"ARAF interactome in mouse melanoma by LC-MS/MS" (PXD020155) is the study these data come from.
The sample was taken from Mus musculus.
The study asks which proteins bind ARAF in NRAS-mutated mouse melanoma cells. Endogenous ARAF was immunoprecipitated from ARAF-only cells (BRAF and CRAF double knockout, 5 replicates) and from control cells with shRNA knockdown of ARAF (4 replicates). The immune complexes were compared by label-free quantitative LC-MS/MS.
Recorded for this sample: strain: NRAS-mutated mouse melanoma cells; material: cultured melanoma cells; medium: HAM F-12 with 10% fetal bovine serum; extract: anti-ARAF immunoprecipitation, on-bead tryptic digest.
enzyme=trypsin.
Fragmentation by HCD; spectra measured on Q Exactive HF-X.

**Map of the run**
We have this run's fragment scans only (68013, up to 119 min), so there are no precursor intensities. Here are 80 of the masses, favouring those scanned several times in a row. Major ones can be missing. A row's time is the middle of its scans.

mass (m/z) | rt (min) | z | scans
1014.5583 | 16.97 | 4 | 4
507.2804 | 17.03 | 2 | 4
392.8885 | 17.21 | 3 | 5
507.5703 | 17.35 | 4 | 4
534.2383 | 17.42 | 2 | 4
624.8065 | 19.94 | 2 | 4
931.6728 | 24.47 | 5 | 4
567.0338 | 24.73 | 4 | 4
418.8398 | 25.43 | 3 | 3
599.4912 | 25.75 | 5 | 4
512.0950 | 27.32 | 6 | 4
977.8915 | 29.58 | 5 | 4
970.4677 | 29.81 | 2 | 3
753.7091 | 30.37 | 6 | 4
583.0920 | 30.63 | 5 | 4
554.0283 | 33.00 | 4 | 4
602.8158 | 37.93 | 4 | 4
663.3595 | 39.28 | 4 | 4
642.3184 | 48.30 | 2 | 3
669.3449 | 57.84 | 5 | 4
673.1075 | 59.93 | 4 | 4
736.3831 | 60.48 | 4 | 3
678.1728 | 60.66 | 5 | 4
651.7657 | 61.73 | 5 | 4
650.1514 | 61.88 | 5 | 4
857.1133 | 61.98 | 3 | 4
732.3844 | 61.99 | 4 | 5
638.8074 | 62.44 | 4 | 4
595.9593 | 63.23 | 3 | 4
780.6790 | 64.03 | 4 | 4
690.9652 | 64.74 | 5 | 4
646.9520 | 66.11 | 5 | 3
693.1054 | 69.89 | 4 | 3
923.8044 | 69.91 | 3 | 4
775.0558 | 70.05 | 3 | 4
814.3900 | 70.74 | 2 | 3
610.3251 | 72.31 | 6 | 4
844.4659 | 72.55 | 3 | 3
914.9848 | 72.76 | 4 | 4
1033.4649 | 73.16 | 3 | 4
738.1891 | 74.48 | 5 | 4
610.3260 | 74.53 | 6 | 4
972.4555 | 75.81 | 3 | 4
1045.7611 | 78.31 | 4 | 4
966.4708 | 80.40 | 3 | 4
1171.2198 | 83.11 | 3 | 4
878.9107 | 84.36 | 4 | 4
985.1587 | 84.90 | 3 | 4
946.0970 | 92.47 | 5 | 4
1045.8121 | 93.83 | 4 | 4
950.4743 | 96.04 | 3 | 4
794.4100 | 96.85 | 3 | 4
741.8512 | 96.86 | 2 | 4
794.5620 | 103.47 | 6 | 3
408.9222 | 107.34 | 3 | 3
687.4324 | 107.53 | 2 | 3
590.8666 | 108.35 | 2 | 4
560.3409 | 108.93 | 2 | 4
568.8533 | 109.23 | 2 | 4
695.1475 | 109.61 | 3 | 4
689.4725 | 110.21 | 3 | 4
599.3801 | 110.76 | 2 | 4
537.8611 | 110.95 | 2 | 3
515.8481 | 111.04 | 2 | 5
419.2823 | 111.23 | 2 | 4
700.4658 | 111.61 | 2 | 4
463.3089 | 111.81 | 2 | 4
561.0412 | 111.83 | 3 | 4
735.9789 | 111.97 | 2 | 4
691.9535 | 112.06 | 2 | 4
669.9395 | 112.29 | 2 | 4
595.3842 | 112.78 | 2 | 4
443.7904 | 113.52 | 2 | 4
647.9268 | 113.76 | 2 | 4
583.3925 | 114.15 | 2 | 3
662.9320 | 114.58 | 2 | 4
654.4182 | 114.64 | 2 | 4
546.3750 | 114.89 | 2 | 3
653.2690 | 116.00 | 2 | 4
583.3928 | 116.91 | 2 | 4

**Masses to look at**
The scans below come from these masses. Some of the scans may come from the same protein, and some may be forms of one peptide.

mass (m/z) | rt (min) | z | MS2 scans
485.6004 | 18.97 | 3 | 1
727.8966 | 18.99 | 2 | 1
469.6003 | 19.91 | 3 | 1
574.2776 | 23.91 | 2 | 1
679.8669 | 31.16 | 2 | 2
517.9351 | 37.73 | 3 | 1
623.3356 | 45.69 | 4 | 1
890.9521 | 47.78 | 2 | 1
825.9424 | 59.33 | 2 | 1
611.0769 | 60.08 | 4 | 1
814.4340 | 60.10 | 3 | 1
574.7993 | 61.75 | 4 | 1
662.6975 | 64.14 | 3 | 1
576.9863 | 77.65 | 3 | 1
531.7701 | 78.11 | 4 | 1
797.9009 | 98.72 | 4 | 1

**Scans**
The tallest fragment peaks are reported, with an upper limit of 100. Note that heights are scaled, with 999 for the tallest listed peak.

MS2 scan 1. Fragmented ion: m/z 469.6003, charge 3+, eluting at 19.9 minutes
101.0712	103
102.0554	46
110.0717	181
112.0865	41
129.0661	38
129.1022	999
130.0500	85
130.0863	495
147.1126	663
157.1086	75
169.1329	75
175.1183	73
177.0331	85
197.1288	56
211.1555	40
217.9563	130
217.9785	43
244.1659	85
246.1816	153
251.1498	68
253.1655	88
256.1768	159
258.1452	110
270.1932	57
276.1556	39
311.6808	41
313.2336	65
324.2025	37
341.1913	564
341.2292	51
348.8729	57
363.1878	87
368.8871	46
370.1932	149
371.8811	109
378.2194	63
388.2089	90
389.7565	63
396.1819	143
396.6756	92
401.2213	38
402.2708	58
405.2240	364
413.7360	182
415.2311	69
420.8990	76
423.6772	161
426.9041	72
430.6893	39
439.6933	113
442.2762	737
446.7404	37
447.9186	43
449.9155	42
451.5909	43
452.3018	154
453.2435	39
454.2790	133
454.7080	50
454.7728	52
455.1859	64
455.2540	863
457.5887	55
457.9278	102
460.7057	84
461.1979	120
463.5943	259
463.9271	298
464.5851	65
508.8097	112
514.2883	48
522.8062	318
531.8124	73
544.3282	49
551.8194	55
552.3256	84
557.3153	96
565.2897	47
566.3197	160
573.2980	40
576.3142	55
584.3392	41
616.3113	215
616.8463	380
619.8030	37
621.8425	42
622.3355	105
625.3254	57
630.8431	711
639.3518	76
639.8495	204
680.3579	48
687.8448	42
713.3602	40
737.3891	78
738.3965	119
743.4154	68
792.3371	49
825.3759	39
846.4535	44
Best candidate: RVPVLGREHSEK
Probability correct: 99%
From: Leucine--tRNA ligase, cytoplasmic (Lars1, Q8BMJ2)
Peak labels: {"y1-H2O": 129.10, "b11 2+": 630.84, "y1": 147.11, "y1-NH3": 130.09, "y11-H2O 2+": 616.85, "b9 2+": 522.81, "parent-NH3 3+": 463.93, "parent-H2O 3+": 463.59, "imm(H)": 110.07, "b10 2+": 566.32, "b2": 256.18, "b4": 452.30, "b8 2+": 454.28, "y2-H2O": 258.15, "b11-NH3 2+": 622.34, "b10-H2O 2+": 557.32, "y3": 363.19, "b7 2+": 389.76, "y10 2+": 576.31, "b9-NH3 2+": 514.29, "imm(E)": 102.06, "b11-H2O 2+": 621.84, "imm(R-NH3)": 112.09, "y2": 276.16, "y7-NH3": 825.38}

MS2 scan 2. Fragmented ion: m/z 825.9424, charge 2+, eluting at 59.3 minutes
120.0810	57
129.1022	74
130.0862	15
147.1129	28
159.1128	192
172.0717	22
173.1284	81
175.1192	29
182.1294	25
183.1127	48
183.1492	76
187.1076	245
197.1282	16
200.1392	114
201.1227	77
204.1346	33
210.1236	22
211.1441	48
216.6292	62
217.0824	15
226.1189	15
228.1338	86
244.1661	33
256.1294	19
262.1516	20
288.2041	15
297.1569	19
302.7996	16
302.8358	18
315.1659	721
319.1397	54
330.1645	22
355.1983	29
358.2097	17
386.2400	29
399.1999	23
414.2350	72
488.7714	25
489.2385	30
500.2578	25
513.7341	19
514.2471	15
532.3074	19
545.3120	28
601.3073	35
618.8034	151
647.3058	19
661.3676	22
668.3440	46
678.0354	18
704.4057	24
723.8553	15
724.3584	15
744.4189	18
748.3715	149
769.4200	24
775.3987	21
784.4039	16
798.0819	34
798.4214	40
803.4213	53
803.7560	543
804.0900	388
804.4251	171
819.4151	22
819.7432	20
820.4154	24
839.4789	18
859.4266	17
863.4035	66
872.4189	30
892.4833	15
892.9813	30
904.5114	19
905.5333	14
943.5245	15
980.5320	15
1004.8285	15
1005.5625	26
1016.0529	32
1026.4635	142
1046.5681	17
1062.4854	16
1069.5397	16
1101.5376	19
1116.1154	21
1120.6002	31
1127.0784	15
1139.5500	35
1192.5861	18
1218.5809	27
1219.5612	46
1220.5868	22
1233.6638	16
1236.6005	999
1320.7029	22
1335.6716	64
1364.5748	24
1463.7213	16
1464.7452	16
Best candidate: unassigned
Seems to contain ions of: SVQVPIYDFTTHSR, 2+, precursor 825.42. Ions: y1 175.12, b2 187.11, y2 262.15, b3 315.17, b4 414.24, y4 500.26, y5 601.31, y6 748.37, y7 863.40, y8 1026.46, y9 1139.55, y10 1236.60, y11 1335.67, y12 1463.72

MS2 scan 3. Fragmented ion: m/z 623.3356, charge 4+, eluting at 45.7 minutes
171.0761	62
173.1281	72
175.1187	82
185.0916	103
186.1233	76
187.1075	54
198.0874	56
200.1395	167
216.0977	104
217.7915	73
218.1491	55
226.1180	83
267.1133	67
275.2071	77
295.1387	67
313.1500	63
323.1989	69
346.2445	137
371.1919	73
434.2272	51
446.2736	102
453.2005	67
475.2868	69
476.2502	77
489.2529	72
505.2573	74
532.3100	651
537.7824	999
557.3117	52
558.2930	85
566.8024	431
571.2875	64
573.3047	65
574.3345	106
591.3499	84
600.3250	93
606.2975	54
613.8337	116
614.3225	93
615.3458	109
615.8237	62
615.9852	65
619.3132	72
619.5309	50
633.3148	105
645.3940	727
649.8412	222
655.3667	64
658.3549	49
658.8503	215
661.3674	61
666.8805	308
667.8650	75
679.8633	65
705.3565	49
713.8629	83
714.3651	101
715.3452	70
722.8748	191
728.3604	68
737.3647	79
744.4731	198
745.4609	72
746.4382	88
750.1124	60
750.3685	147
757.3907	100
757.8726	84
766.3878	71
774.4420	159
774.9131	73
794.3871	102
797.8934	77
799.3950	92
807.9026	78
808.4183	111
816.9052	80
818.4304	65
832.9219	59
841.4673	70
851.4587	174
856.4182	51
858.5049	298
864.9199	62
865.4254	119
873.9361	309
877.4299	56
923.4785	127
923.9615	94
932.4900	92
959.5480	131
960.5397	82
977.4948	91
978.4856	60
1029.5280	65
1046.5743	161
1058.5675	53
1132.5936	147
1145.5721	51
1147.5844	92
Best candidate: no reliable match

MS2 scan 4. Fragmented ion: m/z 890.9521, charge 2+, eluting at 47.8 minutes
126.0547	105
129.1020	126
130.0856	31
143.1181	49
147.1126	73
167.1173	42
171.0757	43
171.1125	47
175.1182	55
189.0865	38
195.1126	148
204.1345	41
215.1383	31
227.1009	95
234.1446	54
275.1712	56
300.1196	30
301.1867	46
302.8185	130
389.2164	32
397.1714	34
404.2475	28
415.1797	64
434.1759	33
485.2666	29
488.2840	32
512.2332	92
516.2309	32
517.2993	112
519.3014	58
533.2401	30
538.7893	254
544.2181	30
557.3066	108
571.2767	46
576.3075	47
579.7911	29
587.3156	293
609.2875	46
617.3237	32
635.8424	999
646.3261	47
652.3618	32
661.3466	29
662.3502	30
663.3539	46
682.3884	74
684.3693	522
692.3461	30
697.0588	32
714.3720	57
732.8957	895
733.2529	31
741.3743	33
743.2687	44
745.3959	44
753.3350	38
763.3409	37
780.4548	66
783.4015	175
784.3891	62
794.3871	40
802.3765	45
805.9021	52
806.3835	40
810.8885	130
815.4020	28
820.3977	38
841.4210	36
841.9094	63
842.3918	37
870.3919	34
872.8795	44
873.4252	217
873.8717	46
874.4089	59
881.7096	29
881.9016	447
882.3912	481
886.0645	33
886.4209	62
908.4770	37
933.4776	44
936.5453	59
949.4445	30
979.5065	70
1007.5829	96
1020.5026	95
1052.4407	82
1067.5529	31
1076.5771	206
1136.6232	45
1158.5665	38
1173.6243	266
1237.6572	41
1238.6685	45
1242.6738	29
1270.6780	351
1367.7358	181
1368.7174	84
Best candidate: VAEDETEAGVKFTGLSK
Probability correct: 90%
From: Amino acid transporter heavy chain SLC3A2 (Slc3a2, P10852)
Peak labels: {"y1-H2O": 129.10, "y10": 1007.58, "y1": 147.11, "y7": 780.45, "b4": 415.18, "y9": 936.55, "y2": 234.14, "y15 2+": 805.90, "a2": 143.12, "b2": 171.11, "y11": 1136.62, "y12 isotope": 1238.67, "y12": 1237.66, "y16 2+": 841.42, "b4-H2O": 397.17, "y14 2+": 741.37, "y6": 652.36, "y1-NH3": 130.09, "b5": 544.22, "y4": 404.25}

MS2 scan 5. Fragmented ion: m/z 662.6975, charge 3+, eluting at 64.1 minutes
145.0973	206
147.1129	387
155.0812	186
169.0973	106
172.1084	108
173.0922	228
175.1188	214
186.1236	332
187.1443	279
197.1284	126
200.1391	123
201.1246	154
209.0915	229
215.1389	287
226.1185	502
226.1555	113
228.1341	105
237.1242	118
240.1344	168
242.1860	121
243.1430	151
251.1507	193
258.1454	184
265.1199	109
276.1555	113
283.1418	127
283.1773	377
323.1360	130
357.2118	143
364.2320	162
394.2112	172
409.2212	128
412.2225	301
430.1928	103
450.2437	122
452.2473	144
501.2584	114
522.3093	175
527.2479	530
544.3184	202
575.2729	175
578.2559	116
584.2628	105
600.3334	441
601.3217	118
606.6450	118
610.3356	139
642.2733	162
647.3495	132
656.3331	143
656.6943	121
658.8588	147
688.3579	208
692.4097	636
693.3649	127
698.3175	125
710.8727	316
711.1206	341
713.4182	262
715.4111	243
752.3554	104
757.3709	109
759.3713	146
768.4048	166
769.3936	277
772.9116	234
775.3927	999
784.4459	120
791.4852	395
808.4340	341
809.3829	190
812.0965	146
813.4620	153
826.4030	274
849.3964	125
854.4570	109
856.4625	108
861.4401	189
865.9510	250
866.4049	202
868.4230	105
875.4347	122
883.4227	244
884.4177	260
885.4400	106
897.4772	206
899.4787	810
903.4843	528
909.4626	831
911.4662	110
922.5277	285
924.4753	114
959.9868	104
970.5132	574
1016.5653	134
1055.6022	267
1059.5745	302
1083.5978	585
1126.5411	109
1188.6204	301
Best candidate: VRMNVLADALKSINNAEK
Probability correct: 99%
From: Small ribosomal subunit protein uS8 (Rps15a, P62245)
Peak labels: {"y7": 775.39, "b8": 899.48, "b10": 1083.60, "b9": 970.51, "y8": 903.48, "b5": 600.33, "y1": 147.11, "a10": 1055.60, "b6": 713.42, "y16 2+": 865.95, "y6": 688.36, "y10 2+": 544.32, "y2-H2O": 258.15, "y5": 575.27, "y8 2+": 452.25, "b6 2+": 357.21, "y9": 1016.57, "b8 2+": 450.24, "parent-H2O 3+": 656.69, "b7": 784.45, "b4": 501.26, "y2": 276.16, "y7-H2O": 757.37}

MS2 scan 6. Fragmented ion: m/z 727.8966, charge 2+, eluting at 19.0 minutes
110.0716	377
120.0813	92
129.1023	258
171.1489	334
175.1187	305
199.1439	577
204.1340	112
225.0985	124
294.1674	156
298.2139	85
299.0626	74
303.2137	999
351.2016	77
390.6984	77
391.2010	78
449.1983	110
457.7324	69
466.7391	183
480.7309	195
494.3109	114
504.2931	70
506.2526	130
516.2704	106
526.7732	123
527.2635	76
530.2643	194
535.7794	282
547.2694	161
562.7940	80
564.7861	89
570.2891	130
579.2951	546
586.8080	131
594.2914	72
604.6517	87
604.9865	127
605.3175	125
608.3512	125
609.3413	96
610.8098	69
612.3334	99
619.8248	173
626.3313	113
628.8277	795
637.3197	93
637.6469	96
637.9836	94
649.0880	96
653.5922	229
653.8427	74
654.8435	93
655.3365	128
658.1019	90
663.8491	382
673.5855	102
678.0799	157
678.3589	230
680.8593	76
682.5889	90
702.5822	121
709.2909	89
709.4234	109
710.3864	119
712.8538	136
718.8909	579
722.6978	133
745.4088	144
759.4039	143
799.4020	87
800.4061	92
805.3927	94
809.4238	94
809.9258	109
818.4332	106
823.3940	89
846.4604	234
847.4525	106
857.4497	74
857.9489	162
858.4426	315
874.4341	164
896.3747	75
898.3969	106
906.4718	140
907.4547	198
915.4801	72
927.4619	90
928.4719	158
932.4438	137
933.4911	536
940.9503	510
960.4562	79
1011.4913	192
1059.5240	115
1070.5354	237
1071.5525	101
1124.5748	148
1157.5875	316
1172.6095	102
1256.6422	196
Best candidate: VVVSHSTHRTFGK
Probability correct: 99%
From: Eukaryotic translation initiation factor 3 subunit M (Eif3m, Q99JX4)
Peak labels: {"y11 2+": 628.83, "parent-H2O 2+": 718.89, "b2": 199.14, "y10 2+": 579.30, "y8": 933.49, "imm(H)": 110.07, "a2": 171.15, "y10": 1157.59, "y9 2+": 535.78, "y1-H2O": 129.10, "y9": 1070.54, "y7": 846.46, "y12 2+": 678.36, "y11": 1256.64, "y11-H2O 2+": 619.82, "internal-HR": 294.17, "y6": 745.41, "y10-H2O 2+": 570.29, "y5": 608.35, "internal-SH": 225.10, "y9-H2O 2+": 526.77, "b7": 710.39, "b11 2+": 626.33, "y2": 204.13, "b8": 847.45, "b6": 609.34, "b12 2+": 654.84, "imm(F)": 120.08, "b3": 298.21, "y3": 351.20, "y9-NH3 2+": 527.26, "y8-H2O": 915.48, "b5-H2O": 504.29}
Probably co-isolated: GTFSHRHHVLHDQNVDKR, 3+, precursor 728.37. Ions: y1 175.12, y2 303.21, b7 823.39, y7 874.43, b8 960.46, y8 1011.49, b9 1059.52, y9 1124.57, b10 1172.61

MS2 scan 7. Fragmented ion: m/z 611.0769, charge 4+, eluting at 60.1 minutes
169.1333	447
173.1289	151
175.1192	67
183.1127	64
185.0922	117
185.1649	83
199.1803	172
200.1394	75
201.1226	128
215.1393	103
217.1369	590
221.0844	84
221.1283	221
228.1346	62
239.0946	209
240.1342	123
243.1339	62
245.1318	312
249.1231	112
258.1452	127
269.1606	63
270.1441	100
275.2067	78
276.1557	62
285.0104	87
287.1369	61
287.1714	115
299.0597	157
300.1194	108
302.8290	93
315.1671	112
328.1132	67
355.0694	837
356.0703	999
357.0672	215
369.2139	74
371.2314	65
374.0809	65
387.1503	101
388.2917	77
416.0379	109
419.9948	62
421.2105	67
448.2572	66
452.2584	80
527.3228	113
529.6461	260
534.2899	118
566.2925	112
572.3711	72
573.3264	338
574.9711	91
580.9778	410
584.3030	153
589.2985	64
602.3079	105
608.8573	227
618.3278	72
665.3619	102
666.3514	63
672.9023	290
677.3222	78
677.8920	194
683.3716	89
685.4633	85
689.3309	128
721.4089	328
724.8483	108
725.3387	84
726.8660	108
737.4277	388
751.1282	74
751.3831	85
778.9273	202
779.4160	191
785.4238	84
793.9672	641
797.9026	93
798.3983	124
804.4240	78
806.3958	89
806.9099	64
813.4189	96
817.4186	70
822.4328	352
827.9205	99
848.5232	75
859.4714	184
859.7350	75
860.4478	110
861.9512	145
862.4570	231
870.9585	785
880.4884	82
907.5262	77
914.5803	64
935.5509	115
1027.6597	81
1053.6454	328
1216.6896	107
Best candidate: GTGVVTSVPSDSPDDLAALRDLKK
Probability correct: 90%
From: Leucine--tRNA ligase, cytoplasmic (Lars1, Q8BMJ2)
Peak labels: {"y16 2+": 870.96, "y16 3+": 580.98, "y15 2+": 822.43, "y13 2+": 721.41, "y16-NH3 2+": 862.46, "y14 2+": 778.93, "y12 2+": 677.89, "b7-H2O": 584.30, "y16-H2O 2+": 861.95, "internal-TGV": 258.15, "internal-TGV-H2O": 240.13, "a4": 287.17, "b4": 315.17, "internal-PSD": 300.12, "b7": 602.31, "internal-PSDS": 387.15, "y15-H2O 2+": 813.42, "b8-H2O": 683.37, "y9": 1027.66, "y12 3+": 452.26, "y2": 275.21, "y3": 388.29, "internal-PDD": 328.11, "y8": 914.58}

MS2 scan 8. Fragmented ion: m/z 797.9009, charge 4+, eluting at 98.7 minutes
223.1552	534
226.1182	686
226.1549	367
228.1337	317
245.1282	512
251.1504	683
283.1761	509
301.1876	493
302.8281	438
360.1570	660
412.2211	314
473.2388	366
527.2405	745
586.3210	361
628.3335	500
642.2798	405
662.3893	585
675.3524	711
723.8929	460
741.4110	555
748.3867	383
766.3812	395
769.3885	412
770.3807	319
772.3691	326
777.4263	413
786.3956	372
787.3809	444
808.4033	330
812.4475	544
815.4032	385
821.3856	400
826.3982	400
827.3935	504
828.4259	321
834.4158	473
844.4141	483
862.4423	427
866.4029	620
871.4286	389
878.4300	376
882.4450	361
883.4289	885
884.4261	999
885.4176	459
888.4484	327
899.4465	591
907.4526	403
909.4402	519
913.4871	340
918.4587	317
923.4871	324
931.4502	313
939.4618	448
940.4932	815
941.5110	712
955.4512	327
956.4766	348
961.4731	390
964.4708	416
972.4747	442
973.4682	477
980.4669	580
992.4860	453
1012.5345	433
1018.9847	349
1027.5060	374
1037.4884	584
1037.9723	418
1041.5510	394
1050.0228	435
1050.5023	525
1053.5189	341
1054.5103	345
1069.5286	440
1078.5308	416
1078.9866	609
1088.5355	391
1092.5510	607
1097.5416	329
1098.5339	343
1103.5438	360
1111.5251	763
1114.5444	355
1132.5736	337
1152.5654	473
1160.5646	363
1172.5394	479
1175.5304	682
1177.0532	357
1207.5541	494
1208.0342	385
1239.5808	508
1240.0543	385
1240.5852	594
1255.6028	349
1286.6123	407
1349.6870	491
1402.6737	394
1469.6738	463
Best candidate: unknown

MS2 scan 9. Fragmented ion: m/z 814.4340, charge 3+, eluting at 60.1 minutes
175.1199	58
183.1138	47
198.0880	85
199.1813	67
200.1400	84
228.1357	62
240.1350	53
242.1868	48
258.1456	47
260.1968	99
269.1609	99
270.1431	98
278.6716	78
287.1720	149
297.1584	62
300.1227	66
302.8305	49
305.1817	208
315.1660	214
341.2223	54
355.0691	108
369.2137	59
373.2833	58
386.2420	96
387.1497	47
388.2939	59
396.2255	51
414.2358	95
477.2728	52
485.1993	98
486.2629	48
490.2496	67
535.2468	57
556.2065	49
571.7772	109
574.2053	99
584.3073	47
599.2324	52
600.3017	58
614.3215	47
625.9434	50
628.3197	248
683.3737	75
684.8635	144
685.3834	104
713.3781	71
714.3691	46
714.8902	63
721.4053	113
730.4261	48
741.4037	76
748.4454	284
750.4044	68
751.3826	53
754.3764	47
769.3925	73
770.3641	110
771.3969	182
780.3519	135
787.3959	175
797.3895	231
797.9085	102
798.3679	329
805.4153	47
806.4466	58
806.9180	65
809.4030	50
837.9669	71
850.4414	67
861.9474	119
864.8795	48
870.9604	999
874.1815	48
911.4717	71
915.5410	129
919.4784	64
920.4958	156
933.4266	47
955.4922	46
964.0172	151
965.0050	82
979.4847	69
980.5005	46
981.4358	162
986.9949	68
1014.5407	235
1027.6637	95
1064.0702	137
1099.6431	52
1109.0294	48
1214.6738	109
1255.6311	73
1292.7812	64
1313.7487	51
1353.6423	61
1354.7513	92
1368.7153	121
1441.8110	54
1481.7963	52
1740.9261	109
The same neutral mass as scan 7, in a different charge state and at about the same time. Recurring here: scan 7's b4, y3, y9, y13 2+ and y16 2+.
Best candidate: GTGVVTSVPSDSPDDLAALRDLKK
Probability correct: 90%
From: Leucine--tRNA ligase, cytoplasmic (Lars1, Q8BMJ2)
Peak labels: {"y16 2+": 870.96, "y19 2+": 1014.54, "b4": 315.17, "y17 2+": 920.50, "y18 2+": 964.02, "a4": 287.17, "y20 2+": 1064.07, "y16-H2O 2+": 861.95, "y13 2+": 721.41, "y16": 1740.93, "a5": 386.24, "y9": 1027.66, "b5": 414.24, "y12": 1354.75, "b3-H2O": 198.09, "b8-H2O": 683.37, "b4-H2O": 297.16, "y3": 388.29, "y13": 1441.81, "internal-TGV-H2O": 240.14, "internal-PSDSPD": 599.23, "b5-H2O": 396.23, "internal-PSDS": 387.15, "b7-H2O": 584.31, "internal-TGV": 258.15, "y18-NH3 2+": 955.49}

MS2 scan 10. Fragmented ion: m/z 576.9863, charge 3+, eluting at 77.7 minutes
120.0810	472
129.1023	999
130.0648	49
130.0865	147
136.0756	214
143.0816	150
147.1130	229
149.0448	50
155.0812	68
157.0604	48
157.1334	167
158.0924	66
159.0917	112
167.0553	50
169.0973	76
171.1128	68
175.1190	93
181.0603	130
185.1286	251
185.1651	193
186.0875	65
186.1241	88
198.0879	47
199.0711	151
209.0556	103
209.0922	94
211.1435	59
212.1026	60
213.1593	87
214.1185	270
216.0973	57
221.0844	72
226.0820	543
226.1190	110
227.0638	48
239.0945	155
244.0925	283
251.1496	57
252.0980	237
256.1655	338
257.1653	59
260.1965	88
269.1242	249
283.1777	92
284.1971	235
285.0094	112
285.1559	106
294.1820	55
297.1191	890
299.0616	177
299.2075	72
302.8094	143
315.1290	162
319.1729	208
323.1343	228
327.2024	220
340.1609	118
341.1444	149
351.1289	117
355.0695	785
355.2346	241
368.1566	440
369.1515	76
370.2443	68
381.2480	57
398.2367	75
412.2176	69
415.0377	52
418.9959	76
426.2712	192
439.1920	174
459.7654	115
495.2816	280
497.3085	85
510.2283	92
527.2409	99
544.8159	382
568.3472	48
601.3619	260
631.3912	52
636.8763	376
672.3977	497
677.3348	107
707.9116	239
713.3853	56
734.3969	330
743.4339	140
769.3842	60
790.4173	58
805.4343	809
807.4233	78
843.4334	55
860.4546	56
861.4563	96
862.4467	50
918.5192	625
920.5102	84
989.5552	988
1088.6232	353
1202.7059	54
Best candidate: no peptide assigned

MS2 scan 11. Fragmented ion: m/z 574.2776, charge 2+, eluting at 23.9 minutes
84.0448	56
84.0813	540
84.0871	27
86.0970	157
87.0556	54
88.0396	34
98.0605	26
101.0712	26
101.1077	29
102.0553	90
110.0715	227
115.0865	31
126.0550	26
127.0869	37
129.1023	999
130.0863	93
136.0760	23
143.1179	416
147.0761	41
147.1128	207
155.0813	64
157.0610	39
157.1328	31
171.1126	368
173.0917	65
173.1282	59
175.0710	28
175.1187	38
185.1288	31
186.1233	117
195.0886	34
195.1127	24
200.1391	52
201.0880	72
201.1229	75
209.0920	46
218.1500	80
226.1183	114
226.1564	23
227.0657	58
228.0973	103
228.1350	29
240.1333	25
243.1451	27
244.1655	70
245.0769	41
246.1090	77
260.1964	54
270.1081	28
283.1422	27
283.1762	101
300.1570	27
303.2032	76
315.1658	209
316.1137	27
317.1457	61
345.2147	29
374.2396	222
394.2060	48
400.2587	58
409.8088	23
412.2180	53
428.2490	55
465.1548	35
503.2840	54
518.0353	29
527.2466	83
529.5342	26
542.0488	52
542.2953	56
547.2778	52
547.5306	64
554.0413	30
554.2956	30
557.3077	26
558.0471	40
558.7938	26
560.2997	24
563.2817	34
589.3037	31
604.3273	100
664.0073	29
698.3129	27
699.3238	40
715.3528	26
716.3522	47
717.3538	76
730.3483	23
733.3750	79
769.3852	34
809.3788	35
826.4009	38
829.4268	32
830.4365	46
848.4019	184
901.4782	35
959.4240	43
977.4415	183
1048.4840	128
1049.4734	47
Relative to scan 4, the neutral mass is about 633.35 Da lighter. Recurring here: scan 4's b2 and y1. Moved by the same mass: scan 4's y9 to 303.20 (y3 here), y10 to 374.24 (y4 here), y11 to 503.28 (y5 here).
Best candidate: VAEDETEAGVK
Probability correct: 99%
From: Amino acid transporter heavy chain SLC3A2 (Slc3a2, P10852)
Peak labels: {"y1-H2O": 129.10, "imm(K-NH3)": 84.08, "a2": 143.12, "b2": 171.11, "y4": 374.24, "y1": 147.11, "y8": 848.40, "y9": 977.44, "y10": 1048.48, "y6": 604.33, "y1-NH3": 130.09, "imm(E)": 102.06, "y7": 733.38, "y3": 303.20, "imm(E-H2O)": 84.04, "y5": 503.28, "y7-NH3": 716.35, "y9-H2O": 959.42, "imm(D)": 88.04, "internal-AGV": 228.14, "imm(K)": 101.11, "internal-AED": 316.11, "b3": 300.16, "y7-H2O": 715.35}

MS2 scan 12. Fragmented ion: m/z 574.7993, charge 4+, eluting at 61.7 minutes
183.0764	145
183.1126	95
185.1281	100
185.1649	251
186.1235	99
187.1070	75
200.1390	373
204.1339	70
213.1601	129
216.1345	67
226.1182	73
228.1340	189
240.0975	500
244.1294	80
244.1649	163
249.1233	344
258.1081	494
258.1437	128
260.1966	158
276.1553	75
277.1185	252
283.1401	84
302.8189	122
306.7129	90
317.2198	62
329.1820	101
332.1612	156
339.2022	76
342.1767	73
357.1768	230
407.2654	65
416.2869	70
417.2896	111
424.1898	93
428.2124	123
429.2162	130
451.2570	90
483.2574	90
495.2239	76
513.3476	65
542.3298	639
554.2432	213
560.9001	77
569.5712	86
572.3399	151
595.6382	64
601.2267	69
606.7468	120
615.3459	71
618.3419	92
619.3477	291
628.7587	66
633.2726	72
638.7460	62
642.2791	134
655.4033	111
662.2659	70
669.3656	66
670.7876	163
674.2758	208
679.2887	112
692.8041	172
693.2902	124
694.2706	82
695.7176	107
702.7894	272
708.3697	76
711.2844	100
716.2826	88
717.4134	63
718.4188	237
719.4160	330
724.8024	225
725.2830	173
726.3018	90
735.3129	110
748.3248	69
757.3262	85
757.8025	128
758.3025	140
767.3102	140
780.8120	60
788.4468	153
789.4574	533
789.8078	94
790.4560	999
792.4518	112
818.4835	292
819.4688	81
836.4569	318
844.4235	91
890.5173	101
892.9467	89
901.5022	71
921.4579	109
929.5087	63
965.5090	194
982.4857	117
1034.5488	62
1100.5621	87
Best candidate: NINLGPTGNPHAKPTDFDFLK
Probability correct: 90%
From: Serine/threonine-protein kinase Sgk3 (Sgk3, Q9ERE3)
Peak labels: {"a2": 200.14, "b2": 228.13, "y2": 260.20, "y8": 982.49, "y17 2+": 921.46, "y15 2+": 844.42, "y16 2+": 892.95, "y12 2+": 708.37, "b3": 342.18, "y3 2+": 204.13, "y5": 669.37, "y3": 407.27, "y16 3+": 595.64}
Probably co-isolated: ALM[Oxidation]YIPQLGK, 2+, precursor 575.32. Ions: b2 185.13, y3 317.22, b3 332.16, b4 495.22, y5 542.33, y8 965.51

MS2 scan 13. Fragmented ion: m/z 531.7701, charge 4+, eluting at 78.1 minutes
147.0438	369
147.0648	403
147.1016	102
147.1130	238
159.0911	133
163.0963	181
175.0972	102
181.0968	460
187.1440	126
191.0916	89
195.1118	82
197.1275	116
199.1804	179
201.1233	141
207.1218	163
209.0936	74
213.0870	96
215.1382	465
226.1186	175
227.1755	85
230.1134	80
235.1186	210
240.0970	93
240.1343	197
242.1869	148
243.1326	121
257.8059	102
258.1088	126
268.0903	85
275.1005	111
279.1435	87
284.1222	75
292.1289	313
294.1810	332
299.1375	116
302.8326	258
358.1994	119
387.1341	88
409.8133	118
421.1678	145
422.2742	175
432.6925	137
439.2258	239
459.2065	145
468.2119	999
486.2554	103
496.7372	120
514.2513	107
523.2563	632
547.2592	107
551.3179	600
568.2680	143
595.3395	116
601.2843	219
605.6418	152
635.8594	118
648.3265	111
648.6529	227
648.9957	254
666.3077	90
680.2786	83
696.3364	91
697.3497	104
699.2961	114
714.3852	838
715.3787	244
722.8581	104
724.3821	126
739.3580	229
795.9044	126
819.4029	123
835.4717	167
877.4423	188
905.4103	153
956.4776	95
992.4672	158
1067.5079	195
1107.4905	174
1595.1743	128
Best candidate: YQEILKELDDYYEKFK
Probability correct: 99%
From: Inhibitor of growth protein 1 (Ing1, Q9QXV3)
Peak labels: {"y5": 714.39, "y4": 551.32, "y2": 294.18, "b2": 292.13, "y6 2+": 439.23, "y1": 147.11, "y11 2+": 739.36, "y6": 877.44, "y3": 422.27, "y8": 1107.49, "y7": 992.47, "b3": 421.17, "y12 2+": 795.90, "y7 2+": 496.74, "b2-NH3": 275.10, "y5-NH3": 697.35, "internal-KELD": 486.26, "y10-H2O 2+": 666.31}

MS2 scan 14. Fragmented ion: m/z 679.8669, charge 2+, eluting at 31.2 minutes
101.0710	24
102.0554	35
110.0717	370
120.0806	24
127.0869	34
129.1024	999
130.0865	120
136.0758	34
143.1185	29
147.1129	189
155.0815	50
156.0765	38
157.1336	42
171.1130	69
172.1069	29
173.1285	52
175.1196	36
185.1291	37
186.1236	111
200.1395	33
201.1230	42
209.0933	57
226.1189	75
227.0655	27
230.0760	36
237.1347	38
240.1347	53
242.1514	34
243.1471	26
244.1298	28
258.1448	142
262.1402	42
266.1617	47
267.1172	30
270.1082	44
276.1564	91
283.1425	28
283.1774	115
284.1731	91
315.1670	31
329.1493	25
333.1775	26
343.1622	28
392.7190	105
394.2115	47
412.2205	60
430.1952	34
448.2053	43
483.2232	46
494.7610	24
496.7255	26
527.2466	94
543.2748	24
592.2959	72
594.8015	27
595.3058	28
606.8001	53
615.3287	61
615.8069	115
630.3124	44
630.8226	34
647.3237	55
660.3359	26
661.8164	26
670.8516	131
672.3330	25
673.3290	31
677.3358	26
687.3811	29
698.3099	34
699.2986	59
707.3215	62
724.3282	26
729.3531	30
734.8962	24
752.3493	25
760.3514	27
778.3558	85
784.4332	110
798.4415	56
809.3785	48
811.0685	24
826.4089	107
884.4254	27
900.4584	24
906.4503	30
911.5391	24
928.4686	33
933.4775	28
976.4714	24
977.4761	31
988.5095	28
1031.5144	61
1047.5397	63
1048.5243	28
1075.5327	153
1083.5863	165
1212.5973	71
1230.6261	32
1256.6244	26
Best candidate: ALIRSQELGDEK
Probability correct: 90%
From: Inhibitor of growth protein 1 (Ing1, Q9QXV3)
Peak labels: {"y1-H2O": 129.10, "y1": 147.11, "b10": 1083.59, "y2-H2O": 258.14, "parent-H2O 2+": 670.85, "y1-NH3": 130.09, "y2": 276.16, "b7": 798.44, "y4": 448.21, "a2": 157.13, "b2": 185.13, "imm(E)": 102.06, "y4-H2O": 430.20, "y6-H2O": 672.33, "imm(Q)": 101.07, "y5-H2O": 543.27, "b8": 911.54}

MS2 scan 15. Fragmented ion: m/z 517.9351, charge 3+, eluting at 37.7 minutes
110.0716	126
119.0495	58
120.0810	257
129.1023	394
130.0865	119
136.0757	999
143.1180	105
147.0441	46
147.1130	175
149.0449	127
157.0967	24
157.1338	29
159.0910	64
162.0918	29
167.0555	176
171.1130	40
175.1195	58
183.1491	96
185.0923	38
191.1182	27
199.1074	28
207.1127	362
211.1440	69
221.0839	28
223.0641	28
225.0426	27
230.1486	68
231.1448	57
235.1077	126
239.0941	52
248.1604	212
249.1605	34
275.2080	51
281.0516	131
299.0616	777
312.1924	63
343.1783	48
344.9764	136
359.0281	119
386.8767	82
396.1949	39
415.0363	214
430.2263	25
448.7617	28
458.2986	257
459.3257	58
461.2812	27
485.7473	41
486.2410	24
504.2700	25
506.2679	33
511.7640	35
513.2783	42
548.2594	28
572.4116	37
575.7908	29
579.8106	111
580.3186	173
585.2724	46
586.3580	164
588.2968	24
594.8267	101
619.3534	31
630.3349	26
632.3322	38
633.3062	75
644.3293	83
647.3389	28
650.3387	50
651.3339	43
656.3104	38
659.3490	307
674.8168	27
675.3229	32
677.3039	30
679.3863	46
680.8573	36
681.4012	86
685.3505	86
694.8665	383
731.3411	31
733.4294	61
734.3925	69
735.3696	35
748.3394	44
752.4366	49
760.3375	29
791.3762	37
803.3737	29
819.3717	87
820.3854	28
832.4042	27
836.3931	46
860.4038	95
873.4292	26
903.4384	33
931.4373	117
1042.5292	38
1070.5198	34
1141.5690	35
Best candidate: YAENRNAFGAPLTK
Probability correct: 99%
From: Short-chain specific acyl-CoA dehydrogenase, mitochondrial (Acads, Q07417)
Peak labels: {"imm(Y)": 136.08, "y1-H2O": 129.10, "y13 2+": 694.87, "a2": 207.11, "y12 2+": 659.35, "y4": 458.30, "imm(F)": 120.08, "y2": 248.16, "y1": 147.11, "y6": 586.36, "b2": 235.11, "y1-NH3": 130.09, "y11 2+": 594.83, "b7": 819.37, "y2-H2O": 230.15, "internal-PLT": 312.19, "y7": 733.43, "y12-H2O 2+": 650.34, "b6": 748.34, "a7": 791.38}

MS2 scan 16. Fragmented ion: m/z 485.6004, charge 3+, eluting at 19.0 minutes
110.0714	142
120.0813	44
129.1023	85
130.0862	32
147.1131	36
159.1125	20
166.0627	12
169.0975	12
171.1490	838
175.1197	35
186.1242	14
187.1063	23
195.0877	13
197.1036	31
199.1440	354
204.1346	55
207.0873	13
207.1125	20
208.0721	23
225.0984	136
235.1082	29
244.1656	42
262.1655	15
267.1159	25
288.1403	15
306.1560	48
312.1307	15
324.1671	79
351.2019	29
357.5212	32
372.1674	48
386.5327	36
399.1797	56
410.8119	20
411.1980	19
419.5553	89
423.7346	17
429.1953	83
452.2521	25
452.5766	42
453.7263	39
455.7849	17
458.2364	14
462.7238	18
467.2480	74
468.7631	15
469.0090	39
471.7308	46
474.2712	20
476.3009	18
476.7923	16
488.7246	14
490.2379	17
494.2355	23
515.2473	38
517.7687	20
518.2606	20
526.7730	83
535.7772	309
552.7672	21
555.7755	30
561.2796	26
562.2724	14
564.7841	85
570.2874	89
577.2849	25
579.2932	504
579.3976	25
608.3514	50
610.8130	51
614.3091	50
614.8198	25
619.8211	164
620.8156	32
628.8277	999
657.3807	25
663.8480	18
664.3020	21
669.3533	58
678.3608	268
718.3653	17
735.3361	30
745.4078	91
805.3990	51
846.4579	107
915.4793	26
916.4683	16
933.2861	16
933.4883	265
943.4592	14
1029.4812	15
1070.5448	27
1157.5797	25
Same neutral mass as scan 6, at another charge and at about the same time. The peaks in common include that scan's y7, y8, y9, y9 2+, y10, y10 2+, y11 2+ and y12 2+.
Best candidate: VVVSHSTHRTFGK
Probability correct: 99%
From: Eukaryotic translation initiation factor 3 subunit M (Eif3m, Q99JX4)
Peak labels: {"y11 2+": 628.83, "a2": 171.15, "y10 2+": 579.29, "b2": 199.14, "y9 2+": 535.78, "y12 2+": 678.36, "y8": 933.49, "y11-H2O 2+": 619.82, "imm(H)": 110.07, "internal-SH": 225.10, "y7": 846.46, "y6": 745.41, "y10-H2O 2+": 570.29, "y11 3+": 419.56, "y1-H2O": 129.10, "y9-H2O 2+": 526.77, "internal-VSH": 324.17, "y8 2+": 467.25, "y12-H2O 2+": 669.35, "y2": 204.13, "y5": 608.35, "internal-VSH-H2O": 306.16, "imm(F)": 120.08, "y12 3+": 452.58, "y10 3+": 386.53, "y1": 147.11, "y1-NH3": 130.09, "internal-SH-CO": 197.10, "y3": 351.20, "y9": 1070.54, "y8-H2O": 915.48, "y4": 452.25, "y10": 1157.58, "y2-NH3": 187.11, "internal-VSHS": 411.20, "y7 2+": 423.73, "y8-NH3": 916.47, "internal-SHS": 312.13, "y2-H2O": 186.12, "internal-SH-H2O": 207.09}

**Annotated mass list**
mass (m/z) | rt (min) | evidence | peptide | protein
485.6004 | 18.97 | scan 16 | VVVSHSTHRTFGK | Eif3m
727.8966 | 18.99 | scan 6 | VVVSHSTHRTFGK | Eif3m
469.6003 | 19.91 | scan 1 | RVPVLGREHSEK | Lars1
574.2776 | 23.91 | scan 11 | VAEDETEAGVK | Slc3a2
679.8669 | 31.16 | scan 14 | ALIRSQELGDEK | Ing1
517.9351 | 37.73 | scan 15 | YAENRNAFGAPLTK | Acads
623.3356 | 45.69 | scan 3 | unknown | -
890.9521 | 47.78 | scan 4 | VAEDETEAGVKFTGLSK | Slc3a2
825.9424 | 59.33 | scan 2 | unknown | -
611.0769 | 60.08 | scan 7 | GTGVVTSVPSDSPDDLAALRDLKK | Lars1
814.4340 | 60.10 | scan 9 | GTGVVTSVPSDSPDDLAALRDLKK | Lars1
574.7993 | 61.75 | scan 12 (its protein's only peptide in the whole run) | NINLGPTGNPHAKPTDFDFLK | Sgk3 (rests on one peptide)
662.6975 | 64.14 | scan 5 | VRMNVLADALKSINNAEK | Rps15a
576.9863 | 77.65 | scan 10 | unknown | -
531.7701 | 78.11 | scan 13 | YQEILKELDDYYEKFK | Ing1
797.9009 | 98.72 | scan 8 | unknown | -

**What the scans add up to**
- Scans 1, 7 and 9: 2 peptides of Leucine--tRNA ligase, cytoplasmic (Lars1, Q8BMJ2). These scans cover residues 387-410 and 1129-1140 of its 1178 residues.
- Scans 4 and 11: 2 peptides of Amino acid transporter heavy chain SLC3A2 (Slc3a2, P10852). These scans cover residues 43-59 of its 526 residues.
- Scans 13 and 14: 2 peptides of Inhibitor of growth protein 1 (Ing1, Q9QXV3). These scans cover residues 44-59 and 77-88 of its 279 residues.